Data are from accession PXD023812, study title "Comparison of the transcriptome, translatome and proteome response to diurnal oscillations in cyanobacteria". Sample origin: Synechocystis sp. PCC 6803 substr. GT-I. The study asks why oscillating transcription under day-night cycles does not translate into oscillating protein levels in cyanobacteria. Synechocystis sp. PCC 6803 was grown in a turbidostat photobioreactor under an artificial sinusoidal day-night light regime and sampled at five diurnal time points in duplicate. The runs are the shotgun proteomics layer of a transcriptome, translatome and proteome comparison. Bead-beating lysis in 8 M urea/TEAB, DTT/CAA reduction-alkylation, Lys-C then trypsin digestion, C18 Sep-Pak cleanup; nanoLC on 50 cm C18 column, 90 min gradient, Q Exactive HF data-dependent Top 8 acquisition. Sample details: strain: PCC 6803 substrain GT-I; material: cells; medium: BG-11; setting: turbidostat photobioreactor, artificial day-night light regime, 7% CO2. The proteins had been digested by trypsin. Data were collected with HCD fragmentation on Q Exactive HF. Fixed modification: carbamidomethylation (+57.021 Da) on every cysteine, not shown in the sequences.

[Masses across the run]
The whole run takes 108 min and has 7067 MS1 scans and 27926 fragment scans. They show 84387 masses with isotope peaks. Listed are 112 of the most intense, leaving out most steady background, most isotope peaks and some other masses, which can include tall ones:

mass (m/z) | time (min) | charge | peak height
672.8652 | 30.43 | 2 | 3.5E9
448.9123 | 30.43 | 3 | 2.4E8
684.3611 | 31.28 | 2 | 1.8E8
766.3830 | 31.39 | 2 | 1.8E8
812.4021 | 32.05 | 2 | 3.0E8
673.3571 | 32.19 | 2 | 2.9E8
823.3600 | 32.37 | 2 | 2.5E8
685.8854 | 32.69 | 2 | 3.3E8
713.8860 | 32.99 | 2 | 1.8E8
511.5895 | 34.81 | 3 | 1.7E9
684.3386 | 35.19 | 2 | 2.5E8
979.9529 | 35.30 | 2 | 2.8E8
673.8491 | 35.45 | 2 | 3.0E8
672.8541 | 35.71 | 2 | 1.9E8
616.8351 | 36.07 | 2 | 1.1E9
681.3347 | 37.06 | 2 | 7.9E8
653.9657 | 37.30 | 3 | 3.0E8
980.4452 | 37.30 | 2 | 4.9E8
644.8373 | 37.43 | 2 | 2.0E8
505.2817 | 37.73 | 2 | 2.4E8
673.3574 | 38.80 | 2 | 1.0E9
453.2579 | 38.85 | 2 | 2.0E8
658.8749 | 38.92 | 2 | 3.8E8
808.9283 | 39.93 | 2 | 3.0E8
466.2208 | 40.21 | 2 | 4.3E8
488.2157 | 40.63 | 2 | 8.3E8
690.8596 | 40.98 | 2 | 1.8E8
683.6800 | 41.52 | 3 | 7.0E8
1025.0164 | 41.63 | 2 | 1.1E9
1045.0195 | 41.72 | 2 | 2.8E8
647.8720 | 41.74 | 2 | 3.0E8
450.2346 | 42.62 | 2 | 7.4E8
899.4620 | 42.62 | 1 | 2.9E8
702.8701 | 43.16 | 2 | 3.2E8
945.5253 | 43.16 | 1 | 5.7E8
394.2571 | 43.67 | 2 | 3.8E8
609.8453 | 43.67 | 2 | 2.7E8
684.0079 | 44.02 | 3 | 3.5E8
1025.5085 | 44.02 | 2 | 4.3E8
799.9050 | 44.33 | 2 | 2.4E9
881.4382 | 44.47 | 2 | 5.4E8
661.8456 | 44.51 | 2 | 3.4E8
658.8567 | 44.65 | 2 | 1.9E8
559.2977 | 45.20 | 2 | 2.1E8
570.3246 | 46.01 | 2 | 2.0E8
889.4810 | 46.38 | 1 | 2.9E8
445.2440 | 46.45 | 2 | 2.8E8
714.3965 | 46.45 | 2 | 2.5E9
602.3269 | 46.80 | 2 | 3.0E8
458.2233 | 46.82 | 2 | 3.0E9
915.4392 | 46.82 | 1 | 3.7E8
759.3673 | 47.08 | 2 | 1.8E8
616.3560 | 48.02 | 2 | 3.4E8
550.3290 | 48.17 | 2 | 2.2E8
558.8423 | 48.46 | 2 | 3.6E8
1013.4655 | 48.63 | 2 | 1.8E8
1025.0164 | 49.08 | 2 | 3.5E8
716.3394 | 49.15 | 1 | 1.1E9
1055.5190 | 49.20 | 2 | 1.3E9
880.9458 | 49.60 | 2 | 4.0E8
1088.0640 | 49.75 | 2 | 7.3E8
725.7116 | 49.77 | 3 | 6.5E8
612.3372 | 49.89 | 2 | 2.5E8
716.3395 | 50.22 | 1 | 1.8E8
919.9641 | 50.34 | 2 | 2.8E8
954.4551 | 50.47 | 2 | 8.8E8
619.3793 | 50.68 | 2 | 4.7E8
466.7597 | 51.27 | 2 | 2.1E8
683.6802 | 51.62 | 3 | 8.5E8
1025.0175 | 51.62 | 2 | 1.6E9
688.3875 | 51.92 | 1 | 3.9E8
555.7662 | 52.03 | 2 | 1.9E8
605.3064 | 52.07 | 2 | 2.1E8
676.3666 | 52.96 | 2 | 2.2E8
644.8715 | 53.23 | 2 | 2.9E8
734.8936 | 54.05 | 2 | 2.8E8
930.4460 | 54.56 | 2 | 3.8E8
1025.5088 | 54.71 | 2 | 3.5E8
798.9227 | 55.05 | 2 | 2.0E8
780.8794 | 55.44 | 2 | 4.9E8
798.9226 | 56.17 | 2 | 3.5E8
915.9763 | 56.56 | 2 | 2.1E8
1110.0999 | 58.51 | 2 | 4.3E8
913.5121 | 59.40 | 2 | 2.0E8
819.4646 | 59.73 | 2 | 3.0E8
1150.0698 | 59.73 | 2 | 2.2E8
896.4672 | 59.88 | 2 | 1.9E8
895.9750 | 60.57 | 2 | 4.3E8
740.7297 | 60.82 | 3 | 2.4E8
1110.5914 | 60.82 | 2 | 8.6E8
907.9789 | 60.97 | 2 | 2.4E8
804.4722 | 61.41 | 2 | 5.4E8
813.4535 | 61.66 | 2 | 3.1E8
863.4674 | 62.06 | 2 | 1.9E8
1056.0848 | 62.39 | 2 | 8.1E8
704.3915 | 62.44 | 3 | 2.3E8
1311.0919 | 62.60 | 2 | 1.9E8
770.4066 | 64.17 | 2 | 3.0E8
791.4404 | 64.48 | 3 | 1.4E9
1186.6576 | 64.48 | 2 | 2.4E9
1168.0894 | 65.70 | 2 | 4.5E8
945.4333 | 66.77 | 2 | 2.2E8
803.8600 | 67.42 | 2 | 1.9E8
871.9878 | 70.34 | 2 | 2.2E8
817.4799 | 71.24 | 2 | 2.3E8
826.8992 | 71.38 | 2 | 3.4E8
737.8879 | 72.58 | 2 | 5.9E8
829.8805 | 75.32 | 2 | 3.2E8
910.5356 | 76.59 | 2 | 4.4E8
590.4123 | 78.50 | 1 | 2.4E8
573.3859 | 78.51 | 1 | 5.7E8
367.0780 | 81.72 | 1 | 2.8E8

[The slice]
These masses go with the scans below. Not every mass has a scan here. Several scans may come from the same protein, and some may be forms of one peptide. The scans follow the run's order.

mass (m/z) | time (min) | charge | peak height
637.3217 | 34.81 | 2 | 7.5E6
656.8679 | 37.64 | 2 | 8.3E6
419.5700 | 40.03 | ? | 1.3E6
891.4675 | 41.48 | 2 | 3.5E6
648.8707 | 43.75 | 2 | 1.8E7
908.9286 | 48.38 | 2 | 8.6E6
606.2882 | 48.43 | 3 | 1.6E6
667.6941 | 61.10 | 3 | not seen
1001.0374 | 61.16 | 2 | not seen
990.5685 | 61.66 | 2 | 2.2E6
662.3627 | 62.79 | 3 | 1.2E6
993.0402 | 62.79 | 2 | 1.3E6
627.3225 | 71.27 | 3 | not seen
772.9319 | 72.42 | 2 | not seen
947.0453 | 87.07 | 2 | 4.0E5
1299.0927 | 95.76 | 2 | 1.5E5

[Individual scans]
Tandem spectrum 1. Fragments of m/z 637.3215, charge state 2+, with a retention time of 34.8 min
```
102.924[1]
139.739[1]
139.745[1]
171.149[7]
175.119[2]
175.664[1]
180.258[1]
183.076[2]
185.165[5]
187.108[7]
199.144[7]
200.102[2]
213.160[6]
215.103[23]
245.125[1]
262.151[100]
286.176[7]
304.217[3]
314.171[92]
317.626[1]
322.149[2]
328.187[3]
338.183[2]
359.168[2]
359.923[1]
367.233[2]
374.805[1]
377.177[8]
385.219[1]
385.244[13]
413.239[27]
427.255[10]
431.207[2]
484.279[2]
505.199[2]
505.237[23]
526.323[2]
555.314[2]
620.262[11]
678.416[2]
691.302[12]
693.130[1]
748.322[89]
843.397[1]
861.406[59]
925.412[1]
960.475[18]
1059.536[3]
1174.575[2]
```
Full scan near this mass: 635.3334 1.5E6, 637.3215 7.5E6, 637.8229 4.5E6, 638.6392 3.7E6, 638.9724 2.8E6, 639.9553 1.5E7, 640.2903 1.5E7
Peptide: VDVVIGADGAN(deam)SR
Probability: 0.99
From: Geranylgeranyl diphosphate reductase (chlP, Q55087)
Identified fragments:
m/z 262.151: y2
m/z 314.171: b3
m/z 748.322: y8
m/z 861.406: y9
m/z 413.239: b4
m/z 505.237: y5
m/z 215.103: b2
m/z 960.475: y10
m/z 385.244: a4
m/z 691.302: y7
m/z 620.262: y6
m/z 427.255: DVVI internal
m/z 377.177: y3
m/z 171.149: VV-CO internal
m/z 286.176: a3
m/z 187.108: a2
m/z 199.144: VV internal
m/z 213.160: VI internal
m/z 185.165: VI-CO internal
m/z 1059.536: y11
m/z 431.207: y9^2
m/z 175.119: y1
m/z 1174.575: y12
m/z 526.323: b5
m/z 359.168: y3-H2O
m/z 843.397: y9-H2O
m/z 245.125: y2-NH3

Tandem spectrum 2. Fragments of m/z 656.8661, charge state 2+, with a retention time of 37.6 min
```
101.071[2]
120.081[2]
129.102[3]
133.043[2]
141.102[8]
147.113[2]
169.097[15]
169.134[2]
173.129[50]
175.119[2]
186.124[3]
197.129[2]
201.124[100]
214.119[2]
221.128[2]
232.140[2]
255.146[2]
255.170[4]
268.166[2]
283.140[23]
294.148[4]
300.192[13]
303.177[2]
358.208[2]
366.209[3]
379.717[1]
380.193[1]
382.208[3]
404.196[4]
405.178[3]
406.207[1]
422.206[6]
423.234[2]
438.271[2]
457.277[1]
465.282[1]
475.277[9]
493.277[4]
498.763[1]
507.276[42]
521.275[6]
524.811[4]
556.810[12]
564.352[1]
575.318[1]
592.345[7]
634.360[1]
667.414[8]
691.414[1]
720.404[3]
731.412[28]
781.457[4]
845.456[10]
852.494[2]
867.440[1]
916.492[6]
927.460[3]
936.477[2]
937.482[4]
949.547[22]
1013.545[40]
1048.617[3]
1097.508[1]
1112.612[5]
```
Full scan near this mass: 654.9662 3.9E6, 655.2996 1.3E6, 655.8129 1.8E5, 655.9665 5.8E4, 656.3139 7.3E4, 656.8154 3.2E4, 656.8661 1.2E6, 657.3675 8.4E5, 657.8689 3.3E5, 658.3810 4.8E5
Peptide: TVVPANPLVQM(ox)K
Probability: 0.99
From: Geranylgeranyl diphosphate reductase (chlP, Q55087)
Identified fragments:
m/z 201.124: b2
m/z 173.129: a2
m/z 507.276: y9^2
m/z 1013.545: y9
m/z 731.412: y6
m/z 283.140: PAN internal
m/z 949.547: y9-CH4SO
m/z 169.097: PA internal
m/z 300.192: b3
m/z 556.810: y10^2
m/z 845.456: y7
m/z 475.277: y9-CH4SO^2
m/z 141.102: PA-CO internal
m/z 667.414: y6-CH4SO
m/z 592.345: PANPLV internal
m/z 916.492: y8
m/z 422.206: y3
m/z 521.275: y4
m/z 1112.612: y10
m/z 404.196: y3-H2O
m/z 493.277: PANPL internal
m/z 781.457: y7-CH4SO
m/z 294.148: y2
m/z 524.811: y10-CH4SO^2
m/z 405.178: y3-NH3
m/z 129.102: y1-H2O
m/z 382.208: VPAN internal
m/z 366.209: y6^2
m/z 1048.617: y10-CH4SO
m/z 197.129: VP internal
m/z 423.234: y7^2
m/z 852.494: y8-CH4SO
m/z 147.113: y1
m/z 169.134: VP-CO internal
m/z 101.071: Q immonium
m/z 438.271: PLVQ internal
m/z 358.208: y3-CH4SO
m/z 268.166: VPA internal
m/z 498.763: y9-NH3^2
m/z 457.277: y4-CH4SO
m/z 634.360: y5
m/z 380.193: PANP internal

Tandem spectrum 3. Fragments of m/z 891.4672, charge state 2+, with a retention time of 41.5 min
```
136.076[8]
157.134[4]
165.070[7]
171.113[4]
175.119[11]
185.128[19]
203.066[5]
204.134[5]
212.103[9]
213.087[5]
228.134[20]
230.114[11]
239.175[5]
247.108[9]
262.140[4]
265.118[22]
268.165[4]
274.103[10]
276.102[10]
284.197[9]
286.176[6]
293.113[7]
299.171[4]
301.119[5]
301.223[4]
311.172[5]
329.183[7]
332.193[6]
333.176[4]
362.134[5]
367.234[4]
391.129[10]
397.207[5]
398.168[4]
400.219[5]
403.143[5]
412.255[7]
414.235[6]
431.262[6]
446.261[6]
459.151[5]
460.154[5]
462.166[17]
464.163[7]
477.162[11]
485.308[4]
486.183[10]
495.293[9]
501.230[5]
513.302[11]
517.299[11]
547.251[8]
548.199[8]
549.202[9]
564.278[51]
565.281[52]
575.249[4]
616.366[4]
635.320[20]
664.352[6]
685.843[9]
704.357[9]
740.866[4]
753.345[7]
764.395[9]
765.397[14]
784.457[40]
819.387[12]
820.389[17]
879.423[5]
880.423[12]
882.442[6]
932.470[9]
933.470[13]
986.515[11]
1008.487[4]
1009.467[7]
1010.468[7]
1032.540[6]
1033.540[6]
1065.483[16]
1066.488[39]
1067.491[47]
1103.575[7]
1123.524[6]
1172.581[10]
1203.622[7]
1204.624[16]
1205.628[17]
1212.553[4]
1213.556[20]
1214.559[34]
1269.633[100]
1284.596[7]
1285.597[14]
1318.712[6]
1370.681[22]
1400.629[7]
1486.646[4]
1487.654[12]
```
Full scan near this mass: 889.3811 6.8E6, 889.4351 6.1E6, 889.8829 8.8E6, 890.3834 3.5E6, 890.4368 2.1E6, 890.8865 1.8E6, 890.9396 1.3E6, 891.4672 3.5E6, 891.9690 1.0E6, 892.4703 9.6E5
Peptide: LAVQTPGESDPAVALADK
Probability: 0.99
From: N5-carboxyaminoimidazole ribonucleotide synthase (purK, P74724)
Identified fragments:
m/z 1269.633: y13
m/z 784.457: y8
m/z 1370.681: y14
m/z 635.320: y13^2
m/z 185.128: b2
m/z 517.299: y5
m/z 513.302: b5
m/z 986.515: y10
m/z 486.183: PGESD internal
m/z 274.103: GES internal
m/z 1172.581: y12
m/z 495.293: b5-H2O
m/z 685.843: y14^2
m/z 284.197: b3
m/z 329.183: VQT internal
m/z 412.255: b4
m/z 446.261: y4
m/z 311.172: VQT-H2O internal
m/z 400.219: AVQT internal
m/z 333.176: y3
m/z 299.171: AVQ internal
m/z 157.134: a2
m/z 740.866: y15-H2O^2
m/z 485.308: a5
m/z 268.165: PAV internal
m/z 616.366: y6
m/z 262.140: y2

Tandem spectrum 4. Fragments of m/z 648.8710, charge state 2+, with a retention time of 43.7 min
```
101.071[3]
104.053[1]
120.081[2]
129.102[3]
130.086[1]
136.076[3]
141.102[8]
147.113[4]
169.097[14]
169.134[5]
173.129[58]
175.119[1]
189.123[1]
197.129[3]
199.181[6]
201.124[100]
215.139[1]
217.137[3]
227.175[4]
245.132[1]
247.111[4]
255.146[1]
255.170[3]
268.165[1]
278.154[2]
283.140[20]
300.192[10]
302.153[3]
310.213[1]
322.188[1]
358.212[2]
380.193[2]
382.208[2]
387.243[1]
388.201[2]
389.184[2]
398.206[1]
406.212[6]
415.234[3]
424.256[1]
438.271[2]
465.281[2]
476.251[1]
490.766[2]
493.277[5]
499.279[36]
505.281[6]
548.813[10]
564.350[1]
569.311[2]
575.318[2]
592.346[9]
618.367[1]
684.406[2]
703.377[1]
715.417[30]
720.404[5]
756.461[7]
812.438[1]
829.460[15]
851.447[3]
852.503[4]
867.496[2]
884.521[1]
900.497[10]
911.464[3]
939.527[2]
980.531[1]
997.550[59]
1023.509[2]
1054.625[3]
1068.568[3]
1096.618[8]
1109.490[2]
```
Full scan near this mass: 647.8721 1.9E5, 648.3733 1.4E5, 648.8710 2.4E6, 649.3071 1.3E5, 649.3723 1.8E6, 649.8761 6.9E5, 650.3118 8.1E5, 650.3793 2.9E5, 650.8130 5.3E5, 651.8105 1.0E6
Compared with scan 2, this peptide measures about 15.99 Da lighter. The peaks in common include that scan's b2, b3 and y1. Shifted by that mass: that scan's y2 to 278.154, y3 to 406.212, y4 to 505.281, y5 to 618.367, y6 to 715.417.
Peptide: TVVPANPLVQMK
Probability: 0.99
From: Geranylgeranyl diphosphate reductase (chlP, Q55087)
Identified fragments:
m/z 201.124: b2
m/z 997.550: y9
m/z 173.129: a2
m/z 499.279: y9^2
m/z 715.417: y6
m/z 283.140: PAN internal
m/z 829.460: y7
m/z 169.097: PA internal
m/z 900.497: y8
m/z 300.192: b3
m/z 548.813: y10^2
m/z 592.346: PANPLV internal
m/z 141.102: PA-CO internal
m/z 1096.618: y10
m/z 406.212: y3
m/z 505.281: y4
m/z 493.277: PANPL internal
m/z 169.134: VP-CO internal
m/z 147.113: y1
m/z 101.071: Q immonium
m/z 197.129: VP internal
m/z 415.234: y7^2
m/z 129.102: y1-H2O
m/z 278.154: y2
m/z 438.271: PLVQ internal
m/z 389.184: y3-NH3
m/z 382.208: VPAN internal
m/z 388.201: y3-H2O
m/z 569.311: PLVQM internal
m/z 380.193: PANP internal
m/z 358.212: y6^2
m/z 490.766: y9-NH3^2
m/z 618.367: y5
m/z 980.531: y9-NH3
m/z 268.165: VPA internal
m/z 130.086: y1-NH3
m/z 310.213: PLV internal
m/z 424.256: NPLV internal
m/z 104.053: M immonium
m/z 812.438: y7-NH3

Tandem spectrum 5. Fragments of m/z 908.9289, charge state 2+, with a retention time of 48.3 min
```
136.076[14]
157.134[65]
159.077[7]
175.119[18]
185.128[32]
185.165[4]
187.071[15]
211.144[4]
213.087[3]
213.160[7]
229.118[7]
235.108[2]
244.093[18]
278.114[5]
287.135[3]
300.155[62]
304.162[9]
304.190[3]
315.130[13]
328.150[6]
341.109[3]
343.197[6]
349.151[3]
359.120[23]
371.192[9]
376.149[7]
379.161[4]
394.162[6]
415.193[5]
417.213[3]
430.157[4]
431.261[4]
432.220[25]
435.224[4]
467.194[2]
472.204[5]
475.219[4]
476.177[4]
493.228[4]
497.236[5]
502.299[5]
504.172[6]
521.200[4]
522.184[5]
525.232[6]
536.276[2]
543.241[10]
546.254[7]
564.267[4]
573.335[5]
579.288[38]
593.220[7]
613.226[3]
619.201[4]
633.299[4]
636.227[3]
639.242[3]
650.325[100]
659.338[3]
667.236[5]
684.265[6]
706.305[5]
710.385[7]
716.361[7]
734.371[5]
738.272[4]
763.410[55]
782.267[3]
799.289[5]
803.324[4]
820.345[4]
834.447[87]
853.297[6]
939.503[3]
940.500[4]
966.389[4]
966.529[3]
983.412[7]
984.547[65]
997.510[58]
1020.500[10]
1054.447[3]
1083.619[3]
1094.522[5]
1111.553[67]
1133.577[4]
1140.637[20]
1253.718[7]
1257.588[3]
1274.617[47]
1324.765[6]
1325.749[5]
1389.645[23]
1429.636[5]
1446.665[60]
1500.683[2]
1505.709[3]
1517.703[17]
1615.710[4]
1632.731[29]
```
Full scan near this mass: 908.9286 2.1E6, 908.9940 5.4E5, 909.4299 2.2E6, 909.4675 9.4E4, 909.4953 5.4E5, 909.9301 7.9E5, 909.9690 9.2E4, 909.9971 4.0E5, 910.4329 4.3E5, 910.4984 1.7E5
Peptide: AIDAGDYNYAIAFQER
Probability: 0.99
From: Geranylgeranyl diphosphate reductase (chlP, Q55087)
Identified fragments:
m/z 650.325: y5
m/z 834.447: y7
m/z 1111.553: y9
m/z 157.134: a2
m/z 300.155: b3
m/z 1446.665: y12
m/z 997.510: y8
m/z 763.410: y6
m/z 1274.617: y10
m/z 579.288: y4
m/z 185.128: b2
m/z 1632.731: y14
m/z 432.220: y3
m/z 1389.645: y11
m/z 359.120: DAGD internal
m/z 175.119: y1
m/z 244.093: DAG internal
m/z 1517.703: y13
m/z 187.071: DA internal
m/z 136.076: Y immonium
m/z 543.241: b6
m/z 304.162: y2
m/z 371.192: b4
m/z 229.118: ID internal
m/z 983.412: b9
m/z 159.077: DA-CO internal
m/z 343.197: a4
m/z 525.232: b6-H2O
m/z 706.305: b7
m/z 1429.636: y12-NH3
m/z 278.114: YN internal
m/z 415.193: y3-NH3
m/z 1094.522: y9-NH3
m/z 633.299: y5-NH3
m/z 966.389: b9-NH3
m/z 820.345: b8
m/z 803.324: b8-NH3
m/z 1615.710: y14-NH3
m/z 1257.588: y10-NH3
m/z 1054.447: b10
m/z 287.135: y2-NH3
m/z 349.151: NYA internal
m/z 1500.683: y13-NH3
m/z 235.108: YA internal
Looks chimeric with: ETYVALGVPGASVAAGVQK, charge 2, m/z 908.99; its peaks: b3 394.162, y4 431.261, b4 493.228, y5 502.299, b5 564.267, y6 573.335, b7 734.371, y11 984.547, y12 1083.619, y13 1140.637, y14 1253.718, y15 1324.765

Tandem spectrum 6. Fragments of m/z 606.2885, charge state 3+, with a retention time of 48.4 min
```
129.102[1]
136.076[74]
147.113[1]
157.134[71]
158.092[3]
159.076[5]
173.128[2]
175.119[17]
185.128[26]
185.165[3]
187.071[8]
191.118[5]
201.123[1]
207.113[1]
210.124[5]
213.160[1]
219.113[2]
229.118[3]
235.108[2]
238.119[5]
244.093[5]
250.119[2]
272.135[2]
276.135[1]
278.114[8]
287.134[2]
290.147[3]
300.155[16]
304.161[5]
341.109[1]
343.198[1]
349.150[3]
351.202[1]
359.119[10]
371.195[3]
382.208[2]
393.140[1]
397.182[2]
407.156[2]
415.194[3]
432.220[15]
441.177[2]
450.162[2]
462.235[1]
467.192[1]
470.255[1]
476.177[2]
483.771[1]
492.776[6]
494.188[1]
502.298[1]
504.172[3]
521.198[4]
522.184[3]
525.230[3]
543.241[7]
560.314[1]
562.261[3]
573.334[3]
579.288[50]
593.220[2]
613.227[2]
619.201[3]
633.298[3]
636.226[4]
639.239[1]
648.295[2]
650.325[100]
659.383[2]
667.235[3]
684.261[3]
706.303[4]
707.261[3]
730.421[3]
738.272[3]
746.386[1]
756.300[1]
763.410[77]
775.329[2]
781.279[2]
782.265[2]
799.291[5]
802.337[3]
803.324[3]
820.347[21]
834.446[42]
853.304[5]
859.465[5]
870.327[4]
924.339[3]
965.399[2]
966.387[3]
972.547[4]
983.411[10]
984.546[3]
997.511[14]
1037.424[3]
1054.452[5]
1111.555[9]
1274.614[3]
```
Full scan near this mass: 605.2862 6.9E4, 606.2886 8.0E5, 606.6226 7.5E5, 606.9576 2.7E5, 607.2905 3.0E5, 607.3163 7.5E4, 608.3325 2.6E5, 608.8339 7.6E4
The same neutral mass as scan 5, in a different charge state and at about the same time. Shared peaks include scan 5's y3, y4, y5, y6, y7, y8, y9 and y10.
Peptide: AIDAGDYNYAIAFQER
Probability: 0.99
From: Geranylgeranyl diphosphate reductase (chlP, Q55087)
Identified fragments:
m/z 650.325: y5
m/z 763.410: y6
m/z 136.076: Y immonium
m/z 157.134: a2
m/z 579.288: y4
m/z 834.446: y7
m/z 185.128: b2
m/z 820.347: b8
m/z 175.119: y1
m/z 300.155: b3
m/z 432.220: y3
m/z 997.511: y8
m/z 359.119: DAGD internal
m/z 983.411: b9
m/z 1111.555: y9
m/z 187.071: DA internal
m/z 278.114: YN internal
m/z 543.241: b6
m/z 159.076: DA-CO internal
m/z 304.161: y2
m/z 244.093: DAG internal
m/z 191.118: AF-CO internal
m/z 1054.452: b10
m/z 706.303: b7
m/z 562.261: y4-NH3
m/z 1274.614: y10
m/z 525.230: b6-H2O
m/z 966.387: b9-NH3
m/z 803.324: b8-NH3
m/z 371.195: b4
m/z 1037.424: b10-NH3
m/z 158.092: y1-NH3
m/z 802.337: b8-H2O
m/z 349.150: NYA internal
m/z 229.118: ID internal
m/z 415.194: y3-NH3
m/z 290.147: y4^2
m/z 633.298: y5-NH3
m/z 965.399: b9-H2O
m/z 287.134: y2-NH3
m/z 382.208: y6^2
m/z 219.113: AF internal
m/z 450.162: GDYN internal
m/z 441.177: YNY internal
m/z 235.108: YA internal
m/z 407.156: AGDY internal
m/z 250.119: YN-CO internal
m/z 207.113: YA-CO internal
m/z 276.135: FQ internal
m/z 201.123: ID-CO internal
m/z 746.386: y6-NH3
m/z 462.235: NYAI internal
m/z 393.140: DYN internal
m/z 343.198: a4

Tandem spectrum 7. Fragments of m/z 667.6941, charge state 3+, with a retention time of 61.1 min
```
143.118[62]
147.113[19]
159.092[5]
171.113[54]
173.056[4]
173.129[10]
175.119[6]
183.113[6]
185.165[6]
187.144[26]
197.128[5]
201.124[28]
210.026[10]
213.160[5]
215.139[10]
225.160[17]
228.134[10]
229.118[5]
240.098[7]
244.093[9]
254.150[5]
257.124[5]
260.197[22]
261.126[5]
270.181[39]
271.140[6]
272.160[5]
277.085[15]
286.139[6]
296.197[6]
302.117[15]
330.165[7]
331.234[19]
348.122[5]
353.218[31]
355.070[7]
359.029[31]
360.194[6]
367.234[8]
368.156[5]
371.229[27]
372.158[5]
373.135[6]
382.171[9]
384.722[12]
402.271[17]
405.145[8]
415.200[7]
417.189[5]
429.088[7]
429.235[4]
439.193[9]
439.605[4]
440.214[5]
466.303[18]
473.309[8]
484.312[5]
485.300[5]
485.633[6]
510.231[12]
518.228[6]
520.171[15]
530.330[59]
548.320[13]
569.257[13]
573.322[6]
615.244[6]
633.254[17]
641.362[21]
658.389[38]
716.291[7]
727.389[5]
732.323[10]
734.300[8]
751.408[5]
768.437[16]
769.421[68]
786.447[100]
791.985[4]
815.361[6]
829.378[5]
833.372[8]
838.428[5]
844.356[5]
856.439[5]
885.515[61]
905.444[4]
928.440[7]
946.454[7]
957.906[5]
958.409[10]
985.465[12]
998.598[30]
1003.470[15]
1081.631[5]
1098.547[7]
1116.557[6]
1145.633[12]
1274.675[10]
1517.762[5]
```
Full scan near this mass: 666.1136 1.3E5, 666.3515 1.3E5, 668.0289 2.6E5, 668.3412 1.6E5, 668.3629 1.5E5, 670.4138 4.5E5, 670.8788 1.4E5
Peptide: GLVTIDGAEM(ox)LVQQGAAALK
Probability: 0.99
From: Shikimate dehydrogenase (NADP(+)) (aroE, P74591)
Identified fragments:
m/z 786.447: y8
m/z 769.421: y8-NH3
m/z 143.118: a2
m/z 885.515: y9
m/z 530.330: y6
m/z 171.113: b2
m/z 270.181: b3
m/z 658.389: y7
m/z 353.218: b4-H2O
m/z 998.598: y10
m/z 201.124: VT internal
m/z 371.229: b4
m/z 187.144: TI-CO internal
m/z 260.197: y2
m/z 641.362: y7-NH3
m/z 147.113: y1
m/z 331.234: y3
m/z 466.303: b5-H2O
m/z 402.271: y4
m/z 277.085: EM(ox) internal
m/z 1003.470: b10
m/z 1145.633: y11
m/z 985.465: b10-H2O
m/z 215.139: TI internal
m/z 1274.675: y12
m/z 228.134: VQ internal
m/z 173.129: VT-CO internal
m/z 244.093: DGA internal
m/z 405.145: GAEM(ox) internal
m/z 473.309: y5
m/z 1098.547: b11-H2O
m/z 330.165: TID internal
m/z 373.135: DGAE internal
m/z 271.140: GAAA internal
m/z 573.322: y11^2
m/z 185.165: LV-CO internal
m/z 183.113: VT-H2O internal
m/z 286.139: IDG internal
m/z 360.194: M(ox)LV internal
m/z 1116.557: b11
m/z 257.124: QQ internal
m/z 484.312: b5
m/z 856.439: b9
m/z 838.428: b9-H2O
m/z 1081.631: y11-CH4SO
m/z 261.126: M(ox)L internal
m/z 1517.762: y15
m/z 229.118: ID internal
m/z 348.122: AEM(ox) internal
m/z 213.160: LV internal
m/z 197.128: TI-H2O internal
m/z 429.235: VTID internal
m/z 173.056: DG internal

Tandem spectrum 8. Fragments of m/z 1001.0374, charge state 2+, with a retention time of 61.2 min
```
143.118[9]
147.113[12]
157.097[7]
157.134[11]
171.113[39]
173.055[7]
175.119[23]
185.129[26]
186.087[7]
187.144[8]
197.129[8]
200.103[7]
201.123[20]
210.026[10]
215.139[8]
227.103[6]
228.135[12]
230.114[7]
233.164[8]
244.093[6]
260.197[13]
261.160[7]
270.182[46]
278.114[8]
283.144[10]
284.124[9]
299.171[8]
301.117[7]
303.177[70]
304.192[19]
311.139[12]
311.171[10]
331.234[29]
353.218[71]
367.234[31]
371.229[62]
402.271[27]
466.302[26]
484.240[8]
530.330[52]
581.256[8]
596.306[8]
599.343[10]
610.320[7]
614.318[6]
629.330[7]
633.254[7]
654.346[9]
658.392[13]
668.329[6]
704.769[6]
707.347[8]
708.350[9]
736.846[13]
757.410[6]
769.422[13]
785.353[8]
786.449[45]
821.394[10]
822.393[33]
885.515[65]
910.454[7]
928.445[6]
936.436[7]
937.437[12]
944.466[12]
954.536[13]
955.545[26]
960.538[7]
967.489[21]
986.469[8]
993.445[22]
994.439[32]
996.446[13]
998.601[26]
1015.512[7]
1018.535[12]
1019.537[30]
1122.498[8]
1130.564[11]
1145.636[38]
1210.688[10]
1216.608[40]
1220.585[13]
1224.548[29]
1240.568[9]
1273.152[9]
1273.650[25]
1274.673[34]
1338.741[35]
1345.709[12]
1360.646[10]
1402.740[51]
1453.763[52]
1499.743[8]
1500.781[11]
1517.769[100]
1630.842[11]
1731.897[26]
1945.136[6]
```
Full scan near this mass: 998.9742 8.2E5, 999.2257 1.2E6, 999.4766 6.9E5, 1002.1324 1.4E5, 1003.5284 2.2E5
Same neutral mass as scan 7, in a different charge state and at about the same time. The peaks in common include scan 7's y6, y7, y8, y9, y10, y11, y12 and y15.
Peptide: GLVTIDGAEM(ox)LVQQGAAALK
Probability: 0.99
From: Shikimate dehydrogenase (NADP(+)) (aroE, P74591)
Identified fragments:
m/z 1517.769: y15
m/z 353.218: b4-H2O
m/z 885.515: y9
m/z 371.229: b4
m/z 1453.763: y15-CH4SO
m/z 530.330: y6
m/z 1402.740: y14
m/z 270.182: b3
m/z 786.449: y8
m/z 171.113: b2
m/z 1145.636: y11
m/z 1338.741: y14-CH4SO
m/z 1274.673: y12
m/z 331.234: y3
m/z 402.271: y4
m/z 466.302: b5-H2O
m/z 998.601: y10
m/z 1731.897: y17
m/z 185.129: AL internal
m/z 201.123: VT internal
m/z 658.392: y7
m/z 769.422: y8-NH3
m/z 260.197: y2
m/z 147.113: y1
m/z 1345.709: y13
m/z 228.135: VQ internal
m/z 1630.842: y16
m/z 157.134: AL-CO internal
m/z 599.343: b6
m/z 1210.688: y12-CH4SO
m/z 143.118: a2
m/z 187.144: TI-CO internal
m/z 197.129: TI-H2O internal
m/z 215.139: TI internal
m/z 1499.743: y15-H2O
m/z 200.103: GAA internal
m/z 173.055: DG internal
m/z 186.087: QG internal
m/z 629.330: y12-NH3^2
m/z 244.093: DGA internal

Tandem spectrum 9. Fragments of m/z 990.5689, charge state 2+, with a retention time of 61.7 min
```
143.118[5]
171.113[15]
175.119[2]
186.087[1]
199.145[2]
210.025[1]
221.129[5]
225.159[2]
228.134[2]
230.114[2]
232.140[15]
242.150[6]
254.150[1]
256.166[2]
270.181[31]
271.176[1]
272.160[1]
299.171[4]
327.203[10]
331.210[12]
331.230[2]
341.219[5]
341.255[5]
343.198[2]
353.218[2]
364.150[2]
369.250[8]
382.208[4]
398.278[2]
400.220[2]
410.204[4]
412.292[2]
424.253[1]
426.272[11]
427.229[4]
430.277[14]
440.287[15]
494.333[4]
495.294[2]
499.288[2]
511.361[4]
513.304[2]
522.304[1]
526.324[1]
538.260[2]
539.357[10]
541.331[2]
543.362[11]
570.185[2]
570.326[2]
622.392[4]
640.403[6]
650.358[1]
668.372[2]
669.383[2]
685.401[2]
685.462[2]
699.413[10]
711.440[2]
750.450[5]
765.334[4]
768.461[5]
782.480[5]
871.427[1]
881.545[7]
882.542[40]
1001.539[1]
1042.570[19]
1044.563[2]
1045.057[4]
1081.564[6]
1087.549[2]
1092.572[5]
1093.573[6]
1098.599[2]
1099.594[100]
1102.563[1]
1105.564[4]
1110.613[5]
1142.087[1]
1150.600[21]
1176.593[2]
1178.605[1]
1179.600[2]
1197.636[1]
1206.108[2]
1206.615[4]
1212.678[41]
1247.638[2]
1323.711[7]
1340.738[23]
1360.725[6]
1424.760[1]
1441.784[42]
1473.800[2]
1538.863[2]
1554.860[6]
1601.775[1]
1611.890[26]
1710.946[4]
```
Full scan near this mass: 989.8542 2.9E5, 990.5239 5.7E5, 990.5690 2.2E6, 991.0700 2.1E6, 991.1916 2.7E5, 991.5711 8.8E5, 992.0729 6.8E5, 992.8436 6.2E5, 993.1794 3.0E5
Peptide: AVVVGLTQLGCPEIIVVGR
Probability: 0.99
From: Shikimate dehydrogenase (NADP(+)) (aroE, P74591)
Identified fragments:
m/z 1099.594: y10
m/z 1441.784: y13
m/z 1212.678: y11
m/z 882.542: y8
m/z 270.181: b3
m/z 1611.890: y15
m/z 1340.738: y12
m/z 1042.570: y9
m/z 232.140: y2
m/z 171.113: b2
m/z 430.277: y4
m/z 331.210: y3
m/z 426.272: b5
m/z 543.362: y5
m/z 539.357: b6
m/z 369.250: b4
m/z 881.545: b9
m/z 1323.711: y12-NH3
m/z 242.150: QL internal
m/z 640.403: b7
m/z 1554.860: y14
m/z 1081.564: b11-NH3
m/z 768.461: b8
m/z 341.255: a4
m/z 143.118: a2
m/z 750.450: b8-H2O
m/z 622.392: b7-H2O
m/z 299.171: QLG internal
m/z 511.361: a6
m/z 1710.946: y16
m/z 343.198: LTQ internal
m/z 400.220: GLTQ internal
m/z 230.114: TQ internal
m/z 199.145: VV internal
m/z 256.166: VVG internal
m/z 398.278: a5
m/z 175.119: y1
m/z 1098.599: b11
m/z 272.160: GLT internal
m/z 1424.760: y13-NH3
m/z 254.150: GLT-H2O internal

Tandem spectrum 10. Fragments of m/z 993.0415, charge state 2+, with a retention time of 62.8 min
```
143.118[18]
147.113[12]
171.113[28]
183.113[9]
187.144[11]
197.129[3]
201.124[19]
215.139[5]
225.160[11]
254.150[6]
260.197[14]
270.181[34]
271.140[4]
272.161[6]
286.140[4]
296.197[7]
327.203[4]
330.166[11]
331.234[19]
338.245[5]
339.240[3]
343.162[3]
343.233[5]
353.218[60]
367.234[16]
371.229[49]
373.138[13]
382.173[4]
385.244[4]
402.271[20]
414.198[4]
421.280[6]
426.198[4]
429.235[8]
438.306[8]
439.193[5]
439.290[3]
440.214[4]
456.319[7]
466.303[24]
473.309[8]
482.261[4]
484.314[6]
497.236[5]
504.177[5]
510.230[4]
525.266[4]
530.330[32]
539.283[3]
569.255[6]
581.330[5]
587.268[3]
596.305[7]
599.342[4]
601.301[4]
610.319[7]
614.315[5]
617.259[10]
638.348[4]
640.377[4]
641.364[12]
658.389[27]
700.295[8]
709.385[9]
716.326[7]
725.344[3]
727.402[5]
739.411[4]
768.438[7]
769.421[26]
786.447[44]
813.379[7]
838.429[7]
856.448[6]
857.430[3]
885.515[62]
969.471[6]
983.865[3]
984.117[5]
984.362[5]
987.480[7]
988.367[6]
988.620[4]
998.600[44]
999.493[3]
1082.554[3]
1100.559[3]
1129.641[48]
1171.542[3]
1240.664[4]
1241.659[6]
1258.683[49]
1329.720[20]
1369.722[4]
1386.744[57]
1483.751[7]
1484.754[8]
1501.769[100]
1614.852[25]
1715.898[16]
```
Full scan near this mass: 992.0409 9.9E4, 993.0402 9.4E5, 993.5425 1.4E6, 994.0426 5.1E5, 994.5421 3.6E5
Relative to scan 8, this peptide measures about 15.99 Da lighter. Recurring here: that scan's y2, y3, y4, y6, y7, y8, y9 and y10. Shifted by that mass: scan 8's y11 to 1129.641, y12 to 1258.683, y13 to 1329.720, y14 to 1386.744, y15 to 1501.769.
Peptide: GLVTIDGAEMLVQQGAAALK
Probability: 0.99
From: Shikimate dehydrogenase (NADP(+)) (aroE, P74591)
Identified fragments:
m/z 1501.769: y15
m/z 885.515: y9
m/z 353.218: b4-H2O
m/z 1386.744: y14
m/z 371.229: b4
m/z 1258.683: y12
m/z 1129.641: y11
m/z 998.600: y10
m/z 786.447: y8
m/z 270.181: b3
m/z 530.330: y6
m/z 171.113: b2
m/z 658.389: y7
m/z 769.421: y8-NH3
m/z 1614.852: y16
m/z 466.303: b5-H2O
m/z 402.271: y4
m/z 1329.720: y13
m/z 201.124: VT internal
m/z 331.234: y3
m/z 143.118: a2
m/z 1715.898: y17
m/z 260.197: y2
m/z 373.138: DGAE internal
m/z 147.113: y1
m/z 641.364: y7-NH3
m/z 330.166: TID internal
m/z 187.144: TI-CO internal
m/z 183.113: VT-H2O internal
m/z 709.385: b8-H2O
m/z 1484.754: y15-NH3
m/z 473.309: y5
m/z 429.235: VTID internal
m/z 838.429: b9-H2O
m/z 1483.751: y15-H2O
m/z 456.319: a5
m/z 987.480: b10
m/z 484.314: b5
m/z 856.448: b9
m/z 969.471: b10-H2O
m/z 1241.659: y12-NH3
m/z 343.233: a4
m/z 215.139: TI internal
m/z 727.402: b8
m/z 581.330: b6-H2O
m/z 271.140: GAAA internal
m/z 599.342: b6
m/z 327.203: AAAL internal
m/z 385.244: y4-NH3
m/z 1240.664: y12-H2O
m/z 1369.722: y14-NH3
m/z 286.140: IDG internal
m/z 638.348: b7-H2O
m/z 1100.559: b11
m/z 1082.554: b11-H2O
m/z 197.129: TI-H2O internal

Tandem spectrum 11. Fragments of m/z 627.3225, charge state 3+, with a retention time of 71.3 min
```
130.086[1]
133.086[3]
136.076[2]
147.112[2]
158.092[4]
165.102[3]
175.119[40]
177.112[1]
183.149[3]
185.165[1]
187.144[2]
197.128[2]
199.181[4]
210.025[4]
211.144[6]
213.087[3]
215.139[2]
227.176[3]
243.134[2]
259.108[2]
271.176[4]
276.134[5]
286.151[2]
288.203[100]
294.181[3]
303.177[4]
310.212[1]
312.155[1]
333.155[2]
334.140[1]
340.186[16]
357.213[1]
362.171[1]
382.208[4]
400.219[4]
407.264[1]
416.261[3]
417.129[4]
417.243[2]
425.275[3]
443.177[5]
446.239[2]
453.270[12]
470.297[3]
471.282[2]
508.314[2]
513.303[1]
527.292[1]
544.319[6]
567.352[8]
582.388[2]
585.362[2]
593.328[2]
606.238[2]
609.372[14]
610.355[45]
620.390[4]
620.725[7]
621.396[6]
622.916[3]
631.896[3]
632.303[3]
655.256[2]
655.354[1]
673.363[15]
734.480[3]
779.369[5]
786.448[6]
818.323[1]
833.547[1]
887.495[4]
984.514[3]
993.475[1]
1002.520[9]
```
Peptide: FQGIADFVDTLEQLQR
Probability: 0.99
From: Transcriptional repressor NrdR (nrdR, Q55622)
Identified fragments:
m/z 175.119: y1
m/z 673.363: y5
m/z 1002.520: y8
m/z 544.319: y4
m/z 786.448: y6
m/z 276.134: b2
m/z 779.369: b7
m/z 158.092: y1-NH3
m/z 887.495: y7
m/z 303.177: y2
m/z 416.261: y3
m/z 984.514: y8-H2O
m/z 632.303: b6
m/z 333.155: b3
m/z 446.239: b4
m/z 259.108: b2-NH3
m/z 286.151: y2-NH3
m/z 362.171: DFV internal
m/z 527.292: y4-NH3
m/z 655.354: y5-H2O
m/z 334.140: ADF internal
m/z 993.475: b9
Looks chimeric with: ILYPTEDPDVLLTIFK, charge 3, m/z 626.35; its peaks: y1 147.112, b2 227.176, y2 294.181, y3 407.264, y4 508.314, y5 621.396, y6 734.480, y7 833.547

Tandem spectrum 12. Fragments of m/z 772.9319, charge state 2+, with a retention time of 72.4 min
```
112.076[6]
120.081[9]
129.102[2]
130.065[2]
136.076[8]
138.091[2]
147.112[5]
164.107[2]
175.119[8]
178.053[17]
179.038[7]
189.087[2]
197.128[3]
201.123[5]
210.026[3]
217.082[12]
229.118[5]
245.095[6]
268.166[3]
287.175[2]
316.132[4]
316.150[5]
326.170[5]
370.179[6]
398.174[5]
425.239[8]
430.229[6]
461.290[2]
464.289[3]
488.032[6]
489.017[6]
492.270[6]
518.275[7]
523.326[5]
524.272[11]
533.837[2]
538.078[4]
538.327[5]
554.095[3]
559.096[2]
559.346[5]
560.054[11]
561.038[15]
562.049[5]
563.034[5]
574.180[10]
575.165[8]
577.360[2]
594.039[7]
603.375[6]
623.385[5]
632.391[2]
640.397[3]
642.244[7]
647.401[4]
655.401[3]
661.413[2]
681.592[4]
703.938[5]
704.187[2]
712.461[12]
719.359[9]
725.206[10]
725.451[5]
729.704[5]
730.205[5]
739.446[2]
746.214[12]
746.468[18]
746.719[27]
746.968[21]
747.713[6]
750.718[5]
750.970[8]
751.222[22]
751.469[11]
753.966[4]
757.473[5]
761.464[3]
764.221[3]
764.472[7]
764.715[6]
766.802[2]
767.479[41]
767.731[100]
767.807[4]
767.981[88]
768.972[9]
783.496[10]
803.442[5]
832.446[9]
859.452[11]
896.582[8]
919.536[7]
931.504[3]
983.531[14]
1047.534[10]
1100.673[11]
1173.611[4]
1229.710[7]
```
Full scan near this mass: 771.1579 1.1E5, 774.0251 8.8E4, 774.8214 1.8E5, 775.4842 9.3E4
Peptide: TDVEGFLAPLLELK
Probability: 0.80
Lower-ranked matches: something unlisted (prob. 0.20)
From: Shikimate dehydrogenase (NADP(+)) (aroE, P74591), if the peptide is right
Identified fragments:
m/z 712.461: y6
m/z 217.082: b2
m/z 1100.673: y10
m/z 783.496: y7
m/z 120.081: F immonium
m/z 896.582: y8
m/z 1229.710: y11
m/z 147.112: y1
m/z 316.150: b3
m/z 129.102: y1-H2O
m/z 189.087: a2

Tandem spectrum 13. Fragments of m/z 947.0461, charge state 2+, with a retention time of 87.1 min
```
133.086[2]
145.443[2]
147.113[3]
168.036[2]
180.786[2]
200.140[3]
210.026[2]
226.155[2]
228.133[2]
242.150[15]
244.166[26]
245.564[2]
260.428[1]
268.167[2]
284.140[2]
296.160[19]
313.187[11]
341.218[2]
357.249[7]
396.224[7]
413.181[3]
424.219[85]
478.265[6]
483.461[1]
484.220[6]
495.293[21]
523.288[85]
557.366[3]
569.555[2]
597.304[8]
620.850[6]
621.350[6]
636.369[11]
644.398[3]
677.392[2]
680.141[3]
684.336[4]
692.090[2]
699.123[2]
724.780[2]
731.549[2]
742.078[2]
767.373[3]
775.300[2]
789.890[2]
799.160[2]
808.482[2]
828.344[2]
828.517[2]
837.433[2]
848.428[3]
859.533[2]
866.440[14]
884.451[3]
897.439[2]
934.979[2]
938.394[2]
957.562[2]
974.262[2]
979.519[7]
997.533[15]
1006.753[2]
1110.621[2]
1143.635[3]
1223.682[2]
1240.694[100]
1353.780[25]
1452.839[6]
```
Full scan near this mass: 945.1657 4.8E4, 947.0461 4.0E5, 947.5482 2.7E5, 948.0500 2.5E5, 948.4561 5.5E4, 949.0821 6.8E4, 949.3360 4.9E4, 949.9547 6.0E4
Peptide: QALQVLPWEALSTVIPK
Probability: 0.98
From: Shikimate dehydrogenase (NADP(+)) (aroE, P74591)
Identified fragments:
m/z 1240.694: y11
m/z 424.219: b4-NH3
m/z 523.288: b5-NH3
m/z 244.166: y2
m/z 1353.780: y12
m/z 296.160: b3-NH3
m/z 242.150: LQ internal
m/z 636.369: b6-NH3
m/z 313.187: b3
m/z 597.304: PWEAL internal
m/z 357.249: y3
m/z 1452.839: y13
m/z 621.350: y11^2 iso1
m/z 620.850: y11^2
m/z 484.220: PWEA internal
m/z 684.336: PWEALS internal
m/z 413.181: PWE internal
m/z 644.398: y6
m/z 147.113: y1
m/z 200.140: QV-CO internal
m/z 1143.635: y10
m/z 557.366: y5
m/z 226.155: y2-H2O
m/z 828.517: y8
m/z 957.562: y9
m/z 228.133: QV internal
m/z 677.392: y12^2
m/z 341.218: LQV internal
m/z 284.140: PW internal

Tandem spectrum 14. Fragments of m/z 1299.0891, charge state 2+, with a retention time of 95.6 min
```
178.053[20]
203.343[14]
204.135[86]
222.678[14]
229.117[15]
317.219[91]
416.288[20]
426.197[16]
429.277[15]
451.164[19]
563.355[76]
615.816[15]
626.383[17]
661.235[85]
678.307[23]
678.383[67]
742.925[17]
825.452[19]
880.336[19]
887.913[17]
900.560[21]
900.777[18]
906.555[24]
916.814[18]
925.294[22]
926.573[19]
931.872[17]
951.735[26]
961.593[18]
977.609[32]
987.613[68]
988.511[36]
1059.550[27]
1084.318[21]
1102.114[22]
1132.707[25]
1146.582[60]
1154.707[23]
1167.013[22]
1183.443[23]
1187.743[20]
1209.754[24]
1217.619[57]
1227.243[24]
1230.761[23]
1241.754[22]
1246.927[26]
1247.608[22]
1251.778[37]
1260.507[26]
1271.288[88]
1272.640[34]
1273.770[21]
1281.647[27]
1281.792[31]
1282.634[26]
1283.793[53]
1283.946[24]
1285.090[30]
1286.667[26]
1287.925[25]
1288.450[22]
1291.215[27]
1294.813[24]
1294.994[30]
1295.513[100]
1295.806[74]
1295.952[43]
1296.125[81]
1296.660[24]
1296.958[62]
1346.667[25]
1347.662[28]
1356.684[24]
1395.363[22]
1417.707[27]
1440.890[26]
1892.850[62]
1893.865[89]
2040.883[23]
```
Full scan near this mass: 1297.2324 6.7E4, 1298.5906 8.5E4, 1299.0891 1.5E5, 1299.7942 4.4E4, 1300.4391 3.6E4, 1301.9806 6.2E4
Peptide: none found

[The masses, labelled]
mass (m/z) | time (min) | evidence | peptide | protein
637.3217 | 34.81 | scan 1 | VDVVIGADGAN(deam)SR | chlP
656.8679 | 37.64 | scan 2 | TVVPANPLVQM(ox)K | chlP
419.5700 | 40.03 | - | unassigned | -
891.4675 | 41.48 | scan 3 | LAVQTPGESDPAVALADK | purK
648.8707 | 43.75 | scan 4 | TVVPANPLVQMK | chlP
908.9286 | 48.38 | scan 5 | AIDAGDYNYAIAFQER | chlP
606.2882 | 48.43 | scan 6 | AIDAGDYNYAIAFQER | chlP
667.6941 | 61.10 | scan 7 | GLVTIDGAEM(ox)LVQQGAAALK | aroE
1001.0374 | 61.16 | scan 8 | GLVTIDGAEM(ox)LVQQGAAALK | aroE
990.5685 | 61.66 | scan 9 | AVVVGLTQLGCPEIIVVGR | aroE
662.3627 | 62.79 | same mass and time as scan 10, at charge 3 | GLVTIDGAEMLVQQGAAALK | aroE
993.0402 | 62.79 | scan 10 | GLVTIDGAEMLVQQGAAALK | aroE
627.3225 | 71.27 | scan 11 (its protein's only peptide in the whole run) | FQGIADFVDTLEQLQR | nrdR (rests on one peptide)
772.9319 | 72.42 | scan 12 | TDVEGFLAPLLELK (uncertain) | aroE, if the peptide is right
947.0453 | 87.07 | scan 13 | QALQVLPWEALSTVIPK | aroE
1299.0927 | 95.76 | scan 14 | unassigned | -

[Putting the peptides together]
- Scans 1, 2, 4, 5 and 6: 3 peptides of Geranylgeranyl diphosphate reductase (chlP, Q55087). These scans cover residues 151-163, 167-182 and 379-390 of its 407 residues.
- Scans 7, 8, 9, 10 and 13: 3 peptides of Shikimate dehydrogenase (NADP(+)) (aroE, P74591). These scans cover residues 139-157, 176-192 and 247-266 of its 290 residues. Scan 12 may belong here too.